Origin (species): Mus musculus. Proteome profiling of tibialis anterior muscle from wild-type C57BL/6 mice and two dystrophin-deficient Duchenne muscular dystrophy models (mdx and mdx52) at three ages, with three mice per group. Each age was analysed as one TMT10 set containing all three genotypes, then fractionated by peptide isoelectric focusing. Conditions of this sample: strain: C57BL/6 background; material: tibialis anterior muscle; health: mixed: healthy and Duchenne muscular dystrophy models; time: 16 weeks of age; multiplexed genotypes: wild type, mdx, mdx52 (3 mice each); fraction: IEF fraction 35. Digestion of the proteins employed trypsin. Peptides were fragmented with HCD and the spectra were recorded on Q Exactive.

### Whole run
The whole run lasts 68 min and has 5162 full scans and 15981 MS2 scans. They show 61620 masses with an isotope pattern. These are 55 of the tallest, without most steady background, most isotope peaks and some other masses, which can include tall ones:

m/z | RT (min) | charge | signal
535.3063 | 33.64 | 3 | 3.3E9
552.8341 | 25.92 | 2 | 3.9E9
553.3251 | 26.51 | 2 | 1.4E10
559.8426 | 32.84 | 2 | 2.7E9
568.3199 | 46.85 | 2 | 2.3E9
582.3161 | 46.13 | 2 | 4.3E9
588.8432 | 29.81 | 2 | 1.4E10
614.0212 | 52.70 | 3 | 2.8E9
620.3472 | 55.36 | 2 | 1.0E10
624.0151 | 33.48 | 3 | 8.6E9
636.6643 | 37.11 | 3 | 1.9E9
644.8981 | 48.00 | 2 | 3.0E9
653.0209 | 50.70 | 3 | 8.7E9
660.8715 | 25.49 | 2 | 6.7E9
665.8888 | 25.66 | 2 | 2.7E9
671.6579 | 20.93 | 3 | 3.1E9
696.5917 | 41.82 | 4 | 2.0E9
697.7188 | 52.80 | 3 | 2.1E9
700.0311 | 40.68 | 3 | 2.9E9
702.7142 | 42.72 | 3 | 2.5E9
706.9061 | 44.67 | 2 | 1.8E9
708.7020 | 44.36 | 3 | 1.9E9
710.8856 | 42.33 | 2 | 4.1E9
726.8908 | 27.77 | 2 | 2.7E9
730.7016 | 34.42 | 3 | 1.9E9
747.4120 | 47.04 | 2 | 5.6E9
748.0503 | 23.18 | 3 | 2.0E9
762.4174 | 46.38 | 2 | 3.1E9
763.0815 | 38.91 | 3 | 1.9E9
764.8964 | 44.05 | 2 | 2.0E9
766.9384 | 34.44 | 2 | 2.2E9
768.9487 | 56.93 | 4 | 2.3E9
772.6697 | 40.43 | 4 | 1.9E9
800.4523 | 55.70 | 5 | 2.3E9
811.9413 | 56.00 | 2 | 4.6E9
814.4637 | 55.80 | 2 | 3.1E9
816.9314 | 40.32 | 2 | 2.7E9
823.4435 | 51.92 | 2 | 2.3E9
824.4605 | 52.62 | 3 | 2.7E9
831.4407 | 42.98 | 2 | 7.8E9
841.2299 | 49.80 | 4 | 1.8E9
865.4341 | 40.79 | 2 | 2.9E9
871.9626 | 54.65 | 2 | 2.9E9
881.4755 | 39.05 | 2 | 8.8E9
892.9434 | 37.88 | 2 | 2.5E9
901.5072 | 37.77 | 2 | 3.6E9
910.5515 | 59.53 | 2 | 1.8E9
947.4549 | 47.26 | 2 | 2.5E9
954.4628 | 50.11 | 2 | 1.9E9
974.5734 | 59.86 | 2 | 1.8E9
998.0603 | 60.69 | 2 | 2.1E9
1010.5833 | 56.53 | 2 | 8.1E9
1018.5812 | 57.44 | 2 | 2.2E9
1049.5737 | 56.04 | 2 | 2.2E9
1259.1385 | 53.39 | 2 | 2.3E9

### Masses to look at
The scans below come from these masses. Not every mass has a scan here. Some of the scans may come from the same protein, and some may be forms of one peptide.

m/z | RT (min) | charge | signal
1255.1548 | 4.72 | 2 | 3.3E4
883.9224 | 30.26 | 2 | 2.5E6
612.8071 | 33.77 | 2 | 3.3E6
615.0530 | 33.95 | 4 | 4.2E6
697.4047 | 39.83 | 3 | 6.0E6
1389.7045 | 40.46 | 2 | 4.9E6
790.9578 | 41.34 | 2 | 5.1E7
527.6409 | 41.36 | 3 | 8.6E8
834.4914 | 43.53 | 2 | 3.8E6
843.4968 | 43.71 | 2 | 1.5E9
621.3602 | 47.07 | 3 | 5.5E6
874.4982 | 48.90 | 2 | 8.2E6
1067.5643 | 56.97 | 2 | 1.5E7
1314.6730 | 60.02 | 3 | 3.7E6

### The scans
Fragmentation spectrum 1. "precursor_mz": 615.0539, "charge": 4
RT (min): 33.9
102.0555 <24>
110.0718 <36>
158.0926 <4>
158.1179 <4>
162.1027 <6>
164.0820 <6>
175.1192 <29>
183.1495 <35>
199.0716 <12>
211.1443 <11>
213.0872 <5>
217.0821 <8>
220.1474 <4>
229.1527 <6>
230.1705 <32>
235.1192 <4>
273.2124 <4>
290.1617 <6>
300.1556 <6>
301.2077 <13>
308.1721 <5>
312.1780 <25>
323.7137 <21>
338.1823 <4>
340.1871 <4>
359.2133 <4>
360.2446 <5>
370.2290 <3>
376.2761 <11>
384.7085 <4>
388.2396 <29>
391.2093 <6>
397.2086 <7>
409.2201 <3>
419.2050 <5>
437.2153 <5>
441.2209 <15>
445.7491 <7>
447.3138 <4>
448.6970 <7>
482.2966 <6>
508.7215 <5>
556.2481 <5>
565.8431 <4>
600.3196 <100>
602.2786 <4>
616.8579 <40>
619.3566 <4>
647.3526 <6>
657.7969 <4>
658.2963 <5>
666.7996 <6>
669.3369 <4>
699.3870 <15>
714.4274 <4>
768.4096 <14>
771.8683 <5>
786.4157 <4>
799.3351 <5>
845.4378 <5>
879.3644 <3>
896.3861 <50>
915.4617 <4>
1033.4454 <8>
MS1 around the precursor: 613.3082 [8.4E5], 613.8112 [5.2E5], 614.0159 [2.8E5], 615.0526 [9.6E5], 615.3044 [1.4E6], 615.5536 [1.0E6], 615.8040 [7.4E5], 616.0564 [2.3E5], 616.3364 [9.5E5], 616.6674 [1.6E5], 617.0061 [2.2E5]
Likeliest peptide: (+229.16)-ASPDVSEPIEGLHPNEDEHR (99%)
Protein: Platelet glycoprotein 4 (Cd36, Q08857)
What each peak is:
102.0555 <24> (imm(E))
110.0718 <36> (imm(H))
158.0926 <4> (y(1)-NH3)
158.1179 <4> (?)
162.1027 <6> (?)
164.0820 <6> (?)
175.1192 <29> (y(1))
183.1495 <35> (PI-CO internal)
199.0716 <12> (SE-H2O internal)
211.1443 <11> (PI internal)
213.0872 <5> (PD internal)
217.0821 <8> (SE internal)
220.1474 <4> (?)
229.1527 <6> (?)
230.1705 <32> (whole tag)
235.1192 <4> (HP internal)
273.2124 <4> (a(1))
290.1617 <6> (?)
300.1556 <6> (IEG internal)
301.2077 <13> (b(1))
308.1721 <5> (GLH internal)
312.1780 <25> (y(2))
323.7137 <21> (?)
338.1823 <4> (?)
340.1871 <4> (EPI internal)
359.2133 <4> (?)
360.2446 <5> (a(2))
370.2290 <3> (b(2)-H2O)
376.2761 <11> (?)
384.7085 <4> (?)
388.2396 <29> (b(2))
391.2093 <6> (?)
397.2086 <7> (PIEG internal)
409.2201 <3> (?)
419.2050 <5> (?)
437.2153 <5> (EGLH internal)
441.2209 <15> (y(3))
445.7491 <7> (?)
447.3138 <4> (?)
448.6970 <7> (y(7)^2)
482.2966 <6> (?)
508.7215 <5> (?)
556.2481 <5> (y(4))
565.8431 <4> (?)
600.3196 <100> (b(4))
602.2786 <4> (y(10)^2)
616.8579 <40> (?)
619.3566 <4> (?)
647.3526 <6> (PIEGLH internal)
657.7969 <4> (y(11)-H2O^2)
658.2963 <5> (y(11)-H2O^2 M+1)
666.7996 <6> (y(11)^2)
669.3369 <4> (?)
699.3870 <15> (b(5))
714.4274 <4> (?)
768.4096 <14> (b(6)-H2O)
771.8683 <5> (y(13)^2)
786.4157 <4> (b(6))
799.3351 <5> (y(6))
845.4378 <5> (?)
879.3644 <3> (y(7)-NH3)
896.3861 <50> (y(7))
915.4617 <4> (b(7))
1033.4454 <8> (y(8))

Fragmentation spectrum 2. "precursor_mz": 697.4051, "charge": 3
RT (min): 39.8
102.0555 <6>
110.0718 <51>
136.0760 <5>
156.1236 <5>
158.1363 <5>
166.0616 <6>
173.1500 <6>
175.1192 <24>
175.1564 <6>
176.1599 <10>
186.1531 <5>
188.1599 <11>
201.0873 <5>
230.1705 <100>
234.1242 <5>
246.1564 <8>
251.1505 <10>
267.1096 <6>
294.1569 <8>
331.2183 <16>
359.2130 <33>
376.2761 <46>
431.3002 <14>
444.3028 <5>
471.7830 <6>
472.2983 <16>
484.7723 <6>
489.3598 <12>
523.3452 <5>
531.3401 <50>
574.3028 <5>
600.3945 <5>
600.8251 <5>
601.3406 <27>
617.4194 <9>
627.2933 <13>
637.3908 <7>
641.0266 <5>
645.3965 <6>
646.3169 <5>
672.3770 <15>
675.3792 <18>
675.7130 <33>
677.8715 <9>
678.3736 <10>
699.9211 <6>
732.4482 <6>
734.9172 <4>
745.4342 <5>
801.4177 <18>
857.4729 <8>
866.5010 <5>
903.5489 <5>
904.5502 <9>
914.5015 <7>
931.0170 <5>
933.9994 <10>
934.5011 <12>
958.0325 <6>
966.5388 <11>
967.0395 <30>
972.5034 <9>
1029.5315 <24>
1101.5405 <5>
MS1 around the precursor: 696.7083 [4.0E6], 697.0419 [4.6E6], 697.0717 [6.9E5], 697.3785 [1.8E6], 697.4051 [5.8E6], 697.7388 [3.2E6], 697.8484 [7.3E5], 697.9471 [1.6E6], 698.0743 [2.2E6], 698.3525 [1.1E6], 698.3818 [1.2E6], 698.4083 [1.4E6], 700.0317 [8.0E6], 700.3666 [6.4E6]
Likeliest peptide: (+229.16)-ELEAELDAEQK(+229.16)K(+229.16) (99%)
Protein: Myosin-7B (Myh7b, A2AQP0)
What each peak is:
102.0555 <6> (imm(E))
110.0718 <51> (?)
136.0760 <5> (?)
156.1236 <5> (?)
158.1363 <5> (?)
166.0616 <6> (?)
173.1500 <6> (?)
175.1192 <24> (?)
175.1564 <6> (?)
176.1599 <10> (?)
186.1531 <5> (?)
188.1599 <11> (?)
201.0873 <5> (?)
230.1705 <100> (whole tag)
234.1242 <5> (?)
246.1564 <8> (?)
251.1505 <10> (?)
267.1096 <6> (?)
294.1569 <8> (?)
331.2183 <16> (a(1))
359.2130 <33> (b(1))
376.2761 <46> (y(1))
431.3002 <14> (y(3)^2)
444.3028 <5> (a(2))
471.7830 <6> (?)
472.2983 <16> (b(2))
484.7723 <6> (?)
489.3598 <12> (?)
523.3452 <5> (?)
531.3401 <50> (y(5)^2)
574.3028 <5> (?)
600.3945 <5> (?)
600.8251 <5> (?)
601.3406 <27> (b(3))
617.4194 <9> (?)
627.2933 <13> (?)
637.3908 <7> (?)
641.0266 <5> (?)
645.3965 <6> (y(7)^2)
646.3169 <5> (?)
672.3770 <15> (b(4))
675.3792 <18> (?)
675.7130 <33> (?)
677.8715 <9> (?)
678.3736 <10> (?)
699.9211 <6> (?)
732.4482 <6> (?)
734.9172 <4> (?)
745.4342 <5> (y(9)^2)
801.4177 <18> (b(5))
857.4729 <8> (?)
866.5010 <5> (y(11)^2)
903.5489 <5> (?)
904.5502 <9> (?)
914.5015 <7> (b(6))
931.0170 <5> (?)
933.9994 <10> (?)
934.5011 <12> (?)
958.0325 <6> (?)
966.5388 <11> (?)
967.0395 <30> (?)
972.5034 <9> (?)
1029.5315 <24> (b(7))
1101.5405 <5> (?)

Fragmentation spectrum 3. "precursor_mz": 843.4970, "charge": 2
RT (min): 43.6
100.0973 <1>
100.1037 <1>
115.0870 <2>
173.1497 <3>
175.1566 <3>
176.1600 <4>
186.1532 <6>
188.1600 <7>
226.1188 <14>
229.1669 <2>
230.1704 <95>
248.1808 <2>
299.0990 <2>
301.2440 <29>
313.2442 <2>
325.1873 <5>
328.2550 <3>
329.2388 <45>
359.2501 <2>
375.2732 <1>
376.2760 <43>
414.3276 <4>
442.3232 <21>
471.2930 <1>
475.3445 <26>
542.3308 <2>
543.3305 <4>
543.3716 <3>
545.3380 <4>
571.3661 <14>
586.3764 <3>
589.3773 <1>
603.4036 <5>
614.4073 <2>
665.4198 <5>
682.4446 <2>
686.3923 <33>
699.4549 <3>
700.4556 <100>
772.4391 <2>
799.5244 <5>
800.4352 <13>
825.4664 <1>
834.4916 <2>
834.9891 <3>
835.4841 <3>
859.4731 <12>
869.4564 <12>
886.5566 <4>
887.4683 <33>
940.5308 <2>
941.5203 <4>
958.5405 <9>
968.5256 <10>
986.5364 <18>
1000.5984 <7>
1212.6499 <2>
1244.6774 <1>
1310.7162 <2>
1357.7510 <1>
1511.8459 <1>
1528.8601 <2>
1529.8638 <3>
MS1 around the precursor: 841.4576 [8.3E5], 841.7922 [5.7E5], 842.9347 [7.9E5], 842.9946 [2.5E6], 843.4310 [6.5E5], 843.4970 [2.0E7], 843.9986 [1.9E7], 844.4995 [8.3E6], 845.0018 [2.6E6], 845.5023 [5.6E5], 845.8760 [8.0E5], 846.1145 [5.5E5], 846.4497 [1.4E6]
Likeliest peptide: (+229.16)-VLEDNSVPQVK(+229.16) (99%)
Protein: Pyruvate dehydrogenase E1 component subunit beta, mitochondrial (Pdhb, Q9D051)
What each peak is:
100.0973 <1> (?)
100.1037 <1> (?)
115.0870 <2> (?)
173.1497 <3> (?)
175.1566 <3> (?)
176.1600 <4> (?)
186.1532 <6> (?)
188.1600 <7> (?)
226.1188 <14> (PQ internal)
229.1669 <2> (?)
230.1704 <95> (whole tag)
248.1808 <2> (?)
299.0990 <2> (?)
301.2440 <29> (a(1))
313.2442 <2> (?)
325.1873 <5> (VPQ internal)
328.2550 <3> (?)
329.2388 <45> (b(1))
359.2501 <2> (y(1)-NH3)
375.2732 <1> (?)
376.2760 <43> (y(1))
414.3276 <4> (a(2))
442.3232 <21> (b(2))
471.2930 <1> (?)
475.3445 <26> (y(2))
542.3308 <2> (?)
543.3305 <4> (?)
543.3716 <3> (a(3))
545.3380 <4> (?)
571.3661 <14> (b(3))
586.3764 <3> (y(3)-NH3)
589.3773 <1> (?)
603.4036 <5> (y(3))
614.4073 <2> (?)
665.4198 <5> (?)
682.4446 <2> (y(4)-H2O)
686.3923 <33> (b(4))
699.4549 <3> (?)
700.4556 <100> (y(4))
772.4391 <2> (a(5))
799.5244 <5> (y(5))
800.4352 <13> (b(5))
825.4664 <1> (?)
834.4916 <2> (parent-H2O^2)
834.9891 <3> (parent-NH3^2)
835.4841 <3> (parent-NH3^2 M+1)
859.4731 <12> (a(6))
869.4564 <12> (b(6)-H2O)
886.5566 <4> (y(6))
887.4683 <33> (b(6))
940.5308 <2> (?)
941.5203 <4> (?)
958.5405 <9> (a(7))
968.5256 <10> (b(7)-H2O)
986.5364 <18> (b(7))
1000.5984 <7> (y(7))
1212.6499 <2> (?)
1244.6774 <1> (y(9))
1310.7162 <2> (b(10))
1357.7510 <1> (y(10))
1511.8459 <1> (?)
1528.8601 <2> (?)
1529.8638 <3> (?)

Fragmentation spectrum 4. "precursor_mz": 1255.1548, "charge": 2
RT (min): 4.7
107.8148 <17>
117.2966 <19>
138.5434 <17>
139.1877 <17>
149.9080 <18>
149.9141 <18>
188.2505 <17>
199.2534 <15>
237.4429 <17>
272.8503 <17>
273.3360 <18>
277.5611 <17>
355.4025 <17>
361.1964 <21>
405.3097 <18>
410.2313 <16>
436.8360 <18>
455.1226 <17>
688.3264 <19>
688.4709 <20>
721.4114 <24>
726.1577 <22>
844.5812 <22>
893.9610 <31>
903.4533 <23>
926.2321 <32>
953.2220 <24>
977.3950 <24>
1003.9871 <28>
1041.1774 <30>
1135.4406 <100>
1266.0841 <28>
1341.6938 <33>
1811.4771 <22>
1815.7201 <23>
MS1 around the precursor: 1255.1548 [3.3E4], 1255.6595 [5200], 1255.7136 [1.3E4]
Likeliest peptide: not identified

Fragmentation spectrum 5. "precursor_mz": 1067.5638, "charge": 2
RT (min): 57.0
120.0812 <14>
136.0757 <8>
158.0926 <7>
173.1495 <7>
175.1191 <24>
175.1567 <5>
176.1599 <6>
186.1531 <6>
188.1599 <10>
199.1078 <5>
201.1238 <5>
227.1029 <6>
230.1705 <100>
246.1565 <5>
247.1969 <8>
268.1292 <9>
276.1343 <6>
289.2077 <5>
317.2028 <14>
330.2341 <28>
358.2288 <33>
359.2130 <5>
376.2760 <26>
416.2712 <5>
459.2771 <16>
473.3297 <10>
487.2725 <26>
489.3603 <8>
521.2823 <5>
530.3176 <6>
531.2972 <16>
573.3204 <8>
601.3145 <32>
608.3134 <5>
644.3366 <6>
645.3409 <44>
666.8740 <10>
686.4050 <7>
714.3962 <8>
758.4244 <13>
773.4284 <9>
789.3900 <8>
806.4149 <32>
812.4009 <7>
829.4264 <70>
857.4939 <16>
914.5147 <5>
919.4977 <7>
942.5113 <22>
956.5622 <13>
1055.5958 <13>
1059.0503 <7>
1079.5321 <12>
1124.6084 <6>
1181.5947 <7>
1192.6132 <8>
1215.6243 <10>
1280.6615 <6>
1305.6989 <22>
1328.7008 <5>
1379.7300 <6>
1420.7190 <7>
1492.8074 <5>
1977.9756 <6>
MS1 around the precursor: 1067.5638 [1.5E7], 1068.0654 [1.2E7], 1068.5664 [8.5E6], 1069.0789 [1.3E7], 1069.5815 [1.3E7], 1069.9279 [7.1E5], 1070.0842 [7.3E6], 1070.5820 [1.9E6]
Likeliest peptide: (+229.16)-QENLDLIC(+57.02)IPTSFQAR (99%)
Protein: Ribose-5-phosphate isomerase (Rpia, P47968)
What each peak is:
120.0812 <14> (imm(F))
136.0757 <8> (?)
158.0926 <7> (y(1)-NH3)
173.1495 <7> (?)
175.1191 <24> (y(1))
175.1567 <5> (?)
176.1599 <6> (?)
186.1531 <6> (?)
188.1599 <10> (?)
199.1078 <5> (PT internal)
201.1238 <5> (?)
227.1029 <6> (?)
230.1705 <100> (whole tag)
246.1565 <5> (y(2))
247.1969 <8> (?)
268.1292 <9> (?)
276.1343 <6> (FQ internal)
289.2077 <5> (?)
317.2028 <14> (?)
330.2341 <28> (a(1))
358.2288 <33> (b(1))
359.2130 <5> (?)
376.2760 <26> (?)
416.2712 <5> (?)
459.2771 <16> (a(2))
473.3297 <10> (?)
487.2725 <26> (b(2))
489.3603 <8> (?)
521.2823 <5> (y(4))
530.3176 <6> (?)
531.2972 <16> (?)
573.3204 <8> (a(3))
601.3145 <32> (b(3))
608.3134 <5> (y(5))
644.3366 <6> (?)
645.3409 <44> (?)
666.8740 <10> (?)
686.4050 <7> (a(4))
714.3962 <8> (b(4))
758.4244 <13> (?)
773.4284 <9> (?)
789.3900 <8> (y(7)-NH3)
806.4149 <32> (y(7))
812.4009 <7> (b(5)-NH3)
829.4264 <70> (b(5))
857.4939 <16> (?)
914.5147 <5> (a(6))
919.4977 <7> (y(8))
942.5113 <22> (b(6))
956.5622 <13> (?)
1055.5958 <13> (b(7))
1059.0503 <7> (parent-NH3^2)
1079.5321 <12> (y(9))
1124.6084 <6> (?)
1181.5947 <7> (?)
1192.6132 <8> (y(10))
1215.6243 <10> (b(8))
1280.6615 <6> (?)
1305.6989 <22> (y(11))
1328.7008 <5> (b(9))
1379.7300 <6> (?)
1420.7190 <7> (y(12))
1492.8074 <5> (?)
1977.9756 <6> (?)

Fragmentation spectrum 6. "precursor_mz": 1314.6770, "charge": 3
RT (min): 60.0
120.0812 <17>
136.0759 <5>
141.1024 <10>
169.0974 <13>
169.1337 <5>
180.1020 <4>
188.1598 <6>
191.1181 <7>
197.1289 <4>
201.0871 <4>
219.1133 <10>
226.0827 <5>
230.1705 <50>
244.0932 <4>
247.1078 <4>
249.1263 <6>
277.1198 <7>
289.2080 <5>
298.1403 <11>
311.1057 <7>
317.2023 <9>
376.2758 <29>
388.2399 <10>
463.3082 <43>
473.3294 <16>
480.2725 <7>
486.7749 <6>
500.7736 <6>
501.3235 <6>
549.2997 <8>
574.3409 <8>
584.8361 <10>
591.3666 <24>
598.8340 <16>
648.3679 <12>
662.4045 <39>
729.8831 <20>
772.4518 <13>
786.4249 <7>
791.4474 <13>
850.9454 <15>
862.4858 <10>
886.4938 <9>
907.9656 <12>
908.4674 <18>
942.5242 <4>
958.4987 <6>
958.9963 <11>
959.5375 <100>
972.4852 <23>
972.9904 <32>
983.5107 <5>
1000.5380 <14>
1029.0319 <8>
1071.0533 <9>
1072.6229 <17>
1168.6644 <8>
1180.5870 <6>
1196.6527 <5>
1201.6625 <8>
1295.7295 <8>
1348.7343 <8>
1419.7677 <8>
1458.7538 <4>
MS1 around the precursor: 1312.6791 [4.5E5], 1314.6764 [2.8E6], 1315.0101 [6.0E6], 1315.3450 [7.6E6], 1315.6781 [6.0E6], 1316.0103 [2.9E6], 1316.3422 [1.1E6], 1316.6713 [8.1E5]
Likeliest peptide: (+229.16)-SAIRDNNPVVM(+31.99)LENELM(+15.99)YGVAFELPAEAQSK(+229.16) (90%)
Protein: Pyruvate dehydrogenase E1 component subunit beta, mitochondrial (Pdhb, Q9D051)
What each peak is:
120.0812 <17> (imm(F))
136.0759 <5> (imm(Y))
141.1024 <10> (PA-CO internal)
169.0974 <13> (PA internal)
169.1337 <5> (PV-CO internal)
180.1020 <4> (?)
188.1598 <6> (?)
191.1181 <7> (AF-CO internal)
197.1289 <4> (PV internal)
201.0871 <4> (AE internal)
219.1133 <10> (AF internal)
226.0827 <5> (EN-H2O internal)
230.1705 <50> (whole tag)
244.0932 <4> (EN internal)
247.1078 <4> (?)
249.1263 <6> (M(+31.99)L-CO internal)
277.1198 <7> (M(+31.99)L internal)
289.2080 <5> (a(1))
298.1403 <11> (PAE internal)
311.1057 <7> (M(+15.99)Y internal)
317.2023 <9> (b(1))
376.2758 <29> (y(1))
388.2399 <10> (b(2))
463.3082 <43> (y(2))
473.3294 <16> (a(3))
480.2725 <7> (y(7)^2)
486.7749 <6> (?)
500.7736 <6> (b(7)^2)
501.3235 <6> (b(3))
549.2997 <8> (b(8)^2)
574.3409 <8> (y(3)-NH3)
584.8361 <10> (?)
591.3666 <24> (y(3))
598.8340 <16> (b(9)^2)
648.3679 <12> (b(10)^2)
662.4045 <39> (y(4))
729.8831 <20> (b(11)^2)
772.4518 <13> (b(5))
786.4249 <7> (b(12)^2)
791.4474 <13> (y(5))
850.9454 <15> (b(13)^2)
862.4858 <10> (y(6))
886.4938 <9> (b(6))
907.9656 <12> (b(14)^2)
908.4674 <18> (b(14)^2 M+1)
942.5242 <4> (?)
958.4987 <6> (?)
958.9963 <11> (?)
959.5375 <100> (y(7))
972.4852 <23> (b(15)^2)
972.9904 <32> (b(15)^2 M+1)
983.5107 <5> (b(7)-NH3)
1000.5380 <14> (b(7))
1029.0319 <8> (b(16)^2)
1071.0533 <9> (?)
1072.6229 <17> (y(8))
1168.6644 <8> (a(9))
1180.5870 <6> (?)
1196.6527 <5> (b(9))
1201.6625 <8> (y(9))
1295.7295 <8> (b(10))
1348.7343 <8> (y(10))
1419.7677 <8> (y(11))
1458.7538 <4> (b(11))

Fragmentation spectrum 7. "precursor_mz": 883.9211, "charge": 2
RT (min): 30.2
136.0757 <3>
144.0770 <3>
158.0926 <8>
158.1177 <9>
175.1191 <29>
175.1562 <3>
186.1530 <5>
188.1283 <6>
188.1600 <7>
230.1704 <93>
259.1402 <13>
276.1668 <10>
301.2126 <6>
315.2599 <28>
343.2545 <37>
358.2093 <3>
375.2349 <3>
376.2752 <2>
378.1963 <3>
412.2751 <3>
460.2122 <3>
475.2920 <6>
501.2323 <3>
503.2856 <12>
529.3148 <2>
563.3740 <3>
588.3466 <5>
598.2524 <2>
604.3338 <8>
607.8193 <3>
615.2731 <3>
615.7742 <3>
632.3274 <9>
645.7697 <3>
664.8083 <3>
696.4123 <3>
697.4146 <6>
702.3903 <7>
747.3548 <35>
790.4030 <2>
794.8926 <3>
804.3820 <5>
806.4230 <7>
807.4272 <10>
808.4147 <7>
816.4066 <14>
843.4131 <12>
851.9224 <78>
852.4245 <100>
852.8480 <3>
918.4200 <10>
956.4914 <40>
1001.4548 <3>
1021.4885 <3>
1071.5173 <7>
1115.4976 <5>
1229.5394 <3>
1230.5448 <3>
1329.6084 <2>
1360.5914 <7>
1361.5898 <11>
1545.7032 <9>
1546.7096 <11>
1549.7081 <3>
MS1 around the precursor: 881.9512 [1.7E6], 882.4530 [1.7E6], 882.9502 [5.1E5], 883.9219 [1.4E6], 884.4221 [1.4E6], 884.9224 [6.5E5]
Likeliest peptide: (+229.16)-LC(+57.02)EN(+0.98)GNM(+15.99)NNVVTR (99%)
Protein: Ubiquitin carboxyl-terminal hydrolase 15 (Usp15, Q8R5H1)
What each peak is:
136.0757 <3> (?)
144.0770 <3> (?)
158.0926 <8> (y(1)-NH3)
158.1177 <9> (?)
175.1191 <29> (y(1))
175.1562 <3> (?)
186.1530 <5> (?)
188.1283 <6> (?)
188.1600 <7> (?)
230.1704 <93> (whole tag)
259.1402 <13> (y(2)-NH3)
276.1668 <10> (y(2))
301.2126 <6> (?)
315.2599 <28> (a(1))
343.2545 <37> (b(1))
358.2093 <3> (y(3)-NH3)
375.2349 <3> (y(3))
376.2752 <2> (?)
378.1963 <3> (?)
412.2751 <3> (?)
460.2122 <3> (?)
475.2920 <6> (a(2))
501.2323 <3> (?)
503.2856 <12> (b(2))
529.3148 <2> (?)
563.3740 <3> (?)
588.3466 <5> (y(5))
598.2524 <2> (?)
604.3338 <8> (a(3))
607.8193 <3> (?)
615.2731 <3> (?)
615.7742 <3> (?)
632.3274 <9> (b(3))
645.7697 <3> (?)
664.8083 <3> (?)
696.4123 <3> (?)
697.4146 <6> (?)
702.3903 <7> (y(6))
747.3548 <35> (b(4))
790.4030 <2> (?)
794.8926 <3> (?)
804.3820 <5> (b(5))
806.4230 <7> (?)
807.4272 <10> (?)
808.4147 <7> (?)
816.4066 <14> (?)
843.4131 <12> (?)
851.9224 <78> (parent-CH4SO^2)
852.4245 <100> (parent-CH4SO^2 M+1)
852.8480 <3> (?)
918.4200 <10> (b(6))
956.4914 <40> (y(9)-CH4SO)
1001.4548 <3> (b(7)-CH4SO)
1021.4885 <3> (?)
1071.5173 <7> (y(10)-CH4SO)
1115.4976 <5> (b(8)-CH4SO)
1229.5394 <3> (b(9)-CH4SO)
1230.5448 <3> (b(9)-CH4SO M+1)
1329.6084 <2> (?)
1360.5914 <7> (y(12)-CH4SO)
1361.5898 <11> (?)
1545.7032 <9> (?)
1546.7096 <11> (?)
1549.7081 <3> (?)

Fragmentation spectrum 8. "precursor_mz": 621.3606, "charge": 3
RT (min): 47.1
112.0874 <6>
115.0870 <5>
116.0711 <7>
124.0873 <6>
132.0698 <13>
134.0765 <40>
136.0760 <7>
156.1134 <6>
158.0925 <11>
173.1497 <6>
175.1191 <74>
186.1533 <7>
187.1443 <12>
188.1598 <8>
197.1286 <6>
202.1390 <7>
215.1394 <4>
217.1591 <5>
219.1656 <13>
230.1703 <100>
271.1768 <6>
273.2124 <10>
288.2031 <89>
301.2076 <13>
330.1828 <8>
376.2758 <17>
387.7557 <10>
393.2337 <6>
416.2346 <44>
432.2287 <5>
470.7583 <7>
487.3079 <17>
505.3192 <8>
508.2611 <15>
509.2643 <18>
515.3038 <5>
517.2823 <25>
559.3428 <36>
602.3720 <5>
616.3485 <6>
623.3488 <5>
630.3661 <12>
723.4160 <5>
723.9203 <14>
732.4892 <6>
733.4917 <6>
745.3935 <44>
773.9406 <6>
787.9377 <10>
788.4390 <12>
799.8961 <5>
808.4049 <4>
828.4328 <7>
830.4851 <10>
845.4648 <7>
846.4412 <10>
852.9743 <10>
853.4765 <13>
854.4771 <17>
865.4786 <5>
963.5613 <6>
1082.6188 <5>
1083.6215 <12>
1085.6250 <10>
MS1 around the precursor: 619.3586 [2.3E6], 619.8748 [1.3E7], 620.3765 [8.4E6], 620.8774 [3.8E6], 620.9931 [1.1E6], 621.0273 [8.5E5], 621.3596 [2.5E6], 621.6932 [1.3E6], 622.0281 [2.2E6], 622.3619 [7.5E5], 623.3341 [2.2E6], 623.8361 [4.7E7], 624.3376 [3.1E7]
Likeliest peptide: (+229.16)-ADTIDTIEK(+229.16)EIR (99%)
Protein: Ubiquitin carboxyl-terminal hydrolase 15 (Usp15, Q8R5H1)
What each peak is:
112.0874 <6> (imm(R-NH3))
115.0870 <5> (?)
116.0711 <7> (?)
124.0873 <6> (?)
132.0698 <13> (?)
134.0765 <40> (?)
136.0760 <7> (?)
156.1134 <6> (?)
158.0925 <11> (y(1)-NH3)
173.1497 <6> (?)
175.1191 <74> (y(1))
186.1533 <7> (?)
187.1443 <12> (TI-CO internal)
188.1598 <8> (?)
197.1286 <6> (TI-H2O internal)
202.1390 <7> (?)
215.1394 <4> (TI internal)
217.1591 <5> (?)
219.1656 <13> (?)
230.1703 <100> (whole tag)
271.1768 <6> (y(2)-NH3)
273.2124 <10> (a(1))
288.2031 <89> (y(2))
301.2076 <13> (b(1))
330.1828 <8> (?)
376.2758 <17> (?)
387.7557 <10> (y(4)^2)
393.2337 <6> (?)
416.2346 <44> (b(2))
432.2287 <5> (?)
470.7583 <7> (?)
487.3079 <17> (EK(+229.16) internal)
505.3192 <8> (?)
508.2611 <15> (?)
509.2643 <18> (?)
515.3038 <5> (?)
517.2823 <25> (b(3))
559.3428 <36> (y(7)^2)
602.3720 <5> (a(4))
616.3485 <6> (EK(+229.16)E internal)
623.3488 <5> (?)
630.3661 <12> (b(4))
723.4160 <5> (b(9)^2)
723.9203 <14> (y(10)^2)
732.4892 <6> (?)
733.4917 <6> (?)
745.3935 <44> (b(5))
773.9406 <6> (?)
787.9377 <10> (b(10)^2)
788.4390 <12> (b(10)^2 M+1)
799.8961 <5> (?)
808.4049 <4> (?)
828.4328 <7> (b(6)-H2O)
830.4851 <10> (?)
845.4648 <7> (?)
846.4412 <10> (b(6))
852.9743 <10> (?)
853.4765 <13> (?)
854.4771 <17> (?)
865.4786 <5> (?)
963.5613 <6> (?)
1082.6188 <5> (?)
1083.6215 <12> (?)
1085.6250 <10> (?)

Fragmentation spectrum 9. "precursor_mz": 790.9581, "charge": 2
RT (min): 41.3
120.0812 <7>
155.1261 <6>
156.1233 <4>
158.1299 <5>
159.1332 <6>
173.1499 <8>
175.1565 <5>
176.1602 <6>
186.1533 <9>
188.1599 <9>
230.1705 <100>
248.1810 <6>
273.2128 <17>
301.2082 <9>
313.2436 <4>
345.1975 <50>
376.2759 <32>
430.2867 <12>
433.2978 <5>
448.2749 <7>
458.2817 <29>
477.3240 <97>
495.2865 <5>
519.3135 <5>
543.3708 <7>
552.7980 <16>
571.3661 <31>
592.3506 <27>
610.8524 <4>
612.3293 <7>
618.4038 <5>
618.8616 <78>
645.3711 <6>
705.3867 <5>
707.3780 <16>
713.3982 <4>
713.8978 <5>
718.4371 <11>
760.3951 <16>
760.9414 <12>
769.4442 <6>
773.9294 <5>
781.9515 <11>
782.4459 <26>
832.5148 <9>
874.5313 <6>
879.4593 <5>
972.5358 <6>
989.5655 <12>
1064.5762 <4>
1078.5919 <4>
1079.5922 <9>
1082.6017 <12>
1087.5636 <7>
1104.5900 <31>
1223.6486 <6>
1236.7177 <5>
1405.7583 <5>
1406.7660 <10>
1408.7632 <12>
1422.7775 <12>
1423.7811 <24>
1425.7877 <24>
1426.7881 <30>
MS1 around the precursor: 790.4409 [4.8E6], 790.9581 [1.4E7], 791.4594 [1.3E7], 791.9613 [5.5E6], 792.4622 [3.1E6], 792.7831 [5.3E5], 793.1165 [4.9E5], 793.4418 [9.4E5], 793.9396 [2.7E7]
Likeliest peptide: (+229.16)-DLLFRDDTK(+229.16) (99%)
Protein: Serotransferrin (Tf, Q921I1)
What each peak is:
120.0812 <7> (imm(F))
155.1261 <6> (?)
156.1233 <4> (?)
158.1299 <5> (?)
159.1332 <6> (?)
173.1499 <8> (?)
175.1565 <5> (?)
176.1602 <6> (?)
186.1533 <9> (?)
188.1599 <9> (?)
230.1705 <100> (whole tag)
248.1810 <6> (?)
273.2128 <17> (?)
301.2082 <9> (?)
313.2436 <4> (?)
345.1975 <50> (b(1))
376.2759 <32> (y(1))
430.2867 <12> (a(2))
433.2978 <5> (?)
448.2749 <7> (?)
458.2817 <29> (b(2))
477.3240 <97> (y(2))
495.2865 <5> (b(6)^2)
519.3135 <5> (?)
543.3708 <7> (a(3))
552.7980 <16> (b(7)^2)
571.3661 <31> (b(3))
592.3506 <27> (y(3))
610.8524 <4> (?)
612.3293 <7> (?)
618.4038 <5> (?)
618.8616 <78> (y(8)^2)
645.3711 <6> (?)
705.3867 <5> (?)
707.3780 <16> (y(4))
713.3982 <4> (?)
713.8978 <5> (?)
718.4371 <11> (b(4))
760.3951 <16> (?)
760.9414 <12> (?)
769.4442 <6> (?)
773.9294 <5> (?)
781.9515 <11> (parent-H2O^2)
782.4459 <26> (parent-NH3^2)
832.5148 <9> (?)
874.5313 <6> (b(5))
879.4593 <5> (?)
972.5358 <6> (b(6)-NH3)
989.5655 <12> (b(6))
1064.5762 <4> (?)
1078.5919 <4> (?)
1079.5922 <9> (?)
1082.6017 <12> (?)
1087.5636 <7> (b(7)-NH3)
1104.5900 <31> (b(7))
1223.6486 <6> (?)
1236.7177 <5> (y(8))
1405.7583 <5> (?)
1406.7660 <10> (?)
1408.7632 <12> (?)
1422.7775 <12> (?)
1423.7811 <24> (?)
1425.7877 <24> (?)
1426.7881 <30> (?)

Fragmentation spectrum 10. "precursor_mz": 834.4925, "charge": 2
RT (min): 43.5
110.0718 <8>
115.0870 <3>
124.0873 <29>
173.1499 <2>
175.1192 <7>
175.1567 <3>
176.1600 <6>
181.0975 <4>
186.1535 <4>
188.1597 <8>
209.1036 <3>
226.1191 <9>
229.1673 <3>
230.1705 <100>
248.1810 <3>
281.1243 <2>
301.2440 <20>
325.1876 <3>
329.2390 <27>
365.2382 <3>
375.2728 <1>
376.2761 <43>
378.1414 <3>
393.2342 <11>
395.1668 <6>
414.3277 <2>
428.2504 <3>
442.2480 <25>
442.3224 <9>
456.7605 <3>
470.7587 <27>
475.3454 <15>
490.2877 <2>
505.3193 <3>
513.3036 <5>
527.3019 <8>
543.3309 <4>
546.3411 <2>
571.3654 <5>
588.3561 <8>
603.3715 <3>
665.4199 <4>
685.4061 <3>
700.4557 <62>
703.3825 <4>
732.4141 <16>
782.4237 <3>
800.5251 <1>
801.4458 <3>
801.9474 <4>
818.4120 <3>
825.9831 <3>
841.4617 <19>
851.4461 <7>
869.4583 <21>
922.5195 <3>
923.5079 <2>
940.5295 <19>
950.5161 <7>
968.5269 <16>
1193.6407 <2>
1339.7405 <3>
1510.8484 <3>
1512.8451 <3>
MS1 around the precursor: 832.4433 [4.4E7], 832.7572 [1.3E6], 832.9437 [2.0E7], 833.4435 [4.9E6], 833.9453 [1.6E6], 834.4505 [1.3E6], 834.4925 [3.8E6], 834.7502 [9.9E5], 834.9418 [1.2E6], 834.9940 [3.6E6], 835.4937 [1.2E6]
Relative to scan 3, this peptide measures about 18.01 Da lighter. The peaks in common include that scan's b(1), b(2), b(3), y(1), y(2) and y(4). Moved by the same mass: scan 3's b(5) to 782.4237, b(6) to 869.4583, b(7) to 968.5269, y(10) to 1339.7405.
Likeliest peptide: (+229.16)-VLED(-18.01)NSVPQVK(+229.16) (85%); something else (15%)
Protein: Pyruvate dehydrogenase E1 component subunit beta, mitochondrial (Pdhb, Q9D051)
What each peak is:
110.0718 <8> (?)
115.0870 <3> (?)
124.0873 <29> (?)
173.1499 <2> (?)
175.1192 <7> (?)
175.1567 <3> (?)
176.1600 <6> (?)
181.0975 <4> (?)
186.1535 <4> (?)
188.1597 <8> (?)
209.1036 <3> (?)
226.1191 <9> (?)
229.1673 <3> (?)
230.1705 <100> (whole tag)
248.1810 <3> (?)
281.1243 <2> (?)
301.2440 <20> (a(1))
325.1876 <3> (VPQ internal)
329.2390 <27> (b(1))
365.2382 <3> (?)
375.2728 <1> (?)
376.2761 <43> (y(1))
378.1414 <3> (?)
393.2342 <11> (?)
395.1668 <6> (?)
414.3277 <2> (a(2))
428.2504 <3> (?)
442.2480 <25> (?)
442.3224 <9> (b(2))
456.7605 <3> (?)
470.7587 <27> (?)
475.3454 <15> (y(2))
490.2877 <2> (?)
505.3193 <3> (?)
513.3036 <5> (?)
527.3019 <8> (?)
543.3309 <4> (?)
546.3411 <2> (?)
571.3654 <5> (b(3))
588.3561 <8> (?)
603.3715 <3> (?)
665.4199 <4> (?)
685.4061 <3> (?)
700.4557 <62> (y(4))
703.3825 <4> (?)
732.4141 <16> (?)
782.4237 <3> (b(5))
800.5251 <1> (?)
801.4458 <3> (?)
801.9474 <4> (?)
818.4120 <3> (?)
825.9831 <3> (parent-NH3^2)
841.4617 <19> (a(6))
851.4461 <7> (b(6)-H2O)
869.4583 <21> (b(6))
922.5195 <3> (?)
923.5079 <2> (?)
940.5295 <19> (a(7))
950.5161 <7> (b(7)-H2O)
968.5269 <16> (b(7))
1193.6407 <2> (b(9))
1339.7405 <3> (y(10))
1510.8484 <3> (?)
1512.8451 <3> (?)

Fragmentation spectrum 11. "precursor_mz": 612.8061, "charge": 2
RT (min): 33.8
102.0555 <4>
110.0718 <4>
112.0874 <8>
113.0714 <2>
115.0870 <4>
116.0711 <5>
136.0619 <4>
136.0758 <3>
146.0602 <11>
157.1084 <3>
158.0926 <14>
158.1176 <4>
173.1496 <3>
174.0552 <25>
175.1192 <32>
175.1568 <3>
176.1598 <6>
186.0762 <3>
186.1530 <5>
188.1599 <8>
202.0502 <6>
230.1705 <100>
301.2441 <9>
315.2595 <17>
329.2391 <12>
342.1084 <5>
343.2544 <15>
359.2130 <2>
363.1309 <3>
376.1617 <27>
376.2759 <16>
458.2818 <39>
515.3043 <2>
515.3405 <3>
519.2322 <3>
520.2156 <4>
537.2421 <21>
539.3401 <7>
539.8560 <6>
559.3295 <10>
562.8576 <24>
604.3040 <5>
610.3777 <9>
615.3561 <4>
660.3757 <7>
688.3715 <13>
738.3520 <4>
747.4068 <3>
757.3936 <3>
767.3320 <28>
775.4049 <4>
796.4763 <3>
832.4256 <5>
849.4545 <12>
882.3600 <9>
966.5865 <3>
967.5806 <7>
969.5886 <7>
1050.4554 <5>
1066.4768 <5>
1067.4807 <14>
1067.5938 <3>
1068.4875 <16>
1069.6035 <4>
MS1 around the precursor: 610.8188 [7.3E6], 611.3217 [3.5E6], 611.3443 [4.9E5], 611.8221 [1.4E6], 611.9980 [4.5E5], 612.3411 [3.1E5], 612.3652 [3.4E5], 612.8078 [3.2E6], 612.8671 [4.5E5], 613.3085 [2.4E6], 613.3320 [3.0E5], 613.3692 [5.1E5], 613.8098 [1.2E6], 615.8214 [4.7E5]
Likeliest peptide: (+229.16)-IDTESGW(+31.99)R (90%)
Protein: Microtubule-actin cross-linking factor 1, isoforms 1/2/3/4 (Macf1, Q9QXZ0)
What each peak is:
102.0555 <4> (imm(E))
110.0718 <4> (?)
112.0874 <8> (imm(R-NH3))
113.0714 <2> (?)
115.0870 <4> (?)
116.0711 <5> (?)
136.0619 <4> (?)
136.0758 <3> (?)
146.0602 <11> (?)
157.1084 <3> (y(1)-H2O)
158.0926 <14> (y(1)-NH3)
158.1176 <4> (?)
173.1496 <3> (?)
174.0552 <25> (?)
175.1192 <32> (y(1))
175.1568 <3> (?)
176.1598 <6> (?)
186.0762 <3> (?)
186.1530 <5> (?)
188.1599 <8> (?)
202.0502 <6> (?)
230.1705 <100> (whole tag)
301.2441 <9> (?)
315.2595 <17> (a(1))
329.2391 <12> (?)
342.1084 <5> (?)
343.2544 <15> (b(1))
359.2130 <2> (?)
363.1309 <3> (SGW(+31.99) internal)
376.1617 <27> (y(2)-NH3)
376.2759 <16> (?)
458.2818 <39> (b(2))
515.3043 <2> (?)
515.3405 <3> (?)
519.2322 <3> (y(4)-H2O)
520.2156 <4> (y(4)-NH3)
537.2421 <21> (y(4))
539.3401 <7> (?)
539.8560 <6> (?)
559.3295 <10> (b(3))
562.8576 <24> (?)
604.3040 <5> (?)
610.3777 <9> (?)
615.3561 <4> (?)
660.3757 <7> (a(4))
688.3715 <13> (b(4))
738.3520 <4> (?)
747.4068 <3> (a(5))
757.3936 <3> (b(5)-H2O)
767.3320 <28> (y(6))
775.4049 <4> (b(5))
796.4763 <3> (?)
832.4256 <5> (b(6))
849.4545 <12> (?)
882.3600 <9> (y(7))
966.5865 <3> (?)
967.5806 <7> (?)
969.5886 <7> (?)
1050.4554 <5> (?)
1066.4768 <5> (?)
1067.4807 <14> (?)
1067.5938 <3> (?)
1068.4875 <16> (?)
1069.6035 <4> (?)

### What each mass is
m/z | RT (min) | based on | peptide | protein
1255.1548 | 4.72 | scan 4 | unassigned | -
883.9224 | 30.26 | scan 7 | (+229.16)-LC(+57.02)EN(+0.98)GNM(+15.99)NNVVTR | Usp15
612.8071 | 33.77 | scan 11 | (+229.16)-IDTESGW(+31.99)R | Macf1
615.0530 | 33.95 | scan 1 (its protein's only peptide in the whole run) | (+229.16)-ASPDVSEPIEGLHPNEDEHR | Cd36 (rests on one peptide)
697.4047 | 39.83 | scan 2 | (+229.16)-ELEAELDAEQK(+229.16)K(+229.16) | Myh7b
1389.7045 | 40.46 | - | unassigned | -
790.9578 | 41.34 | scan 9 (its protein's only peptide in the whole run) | (+229.16)-DLLFRDDTK(+229.16) | Tf (rests on one peptide)
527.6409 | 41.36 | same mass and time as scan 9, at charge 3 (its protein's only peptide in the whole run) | (+229.16)-DLLFRDDTK(+229.16) | Tf (rests on one peptide)
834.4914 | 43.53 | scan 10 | (+229.16)-VLED(-18.01)NSVPQVK(+229.16) | Pdhb
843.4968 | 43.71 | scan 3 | (+229.16)-VLEDNSVPQVK(+229.16) | Pdhb
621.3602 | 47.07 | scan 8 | (+229.16)-ADTIDTIEK(+229.16)EIR | Usp15
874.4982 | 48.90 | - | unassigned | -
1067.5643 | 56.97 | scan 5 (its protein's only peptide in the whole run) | (+229.16)-QENLDLIC(+57.02)IPTSFQAR | Rpia (rests on one peptide)
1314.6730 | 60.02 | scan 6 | (+229.16)-SAIRDNNPVVM(+31.99)LENELM(+15.99)YGVAFELPAEAQSK(+229.16) | Pdhb

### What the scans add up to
- Scans 3, 6 and 10: 2 peptides of Pyruvate dehydrogenase E1 component subunit beta, mitochondrial (Pdhb, Q9D051). These scans cover residues 189-219 and 337-347 of its 359 residues.
- Scans 7 and 8: 2 peptides of Ubiquitin carboxyl-terminal hydrolase 15 (Usp15, Q8R5H1). These scans cover residues 138-150 and 155-166 of its 981 residues.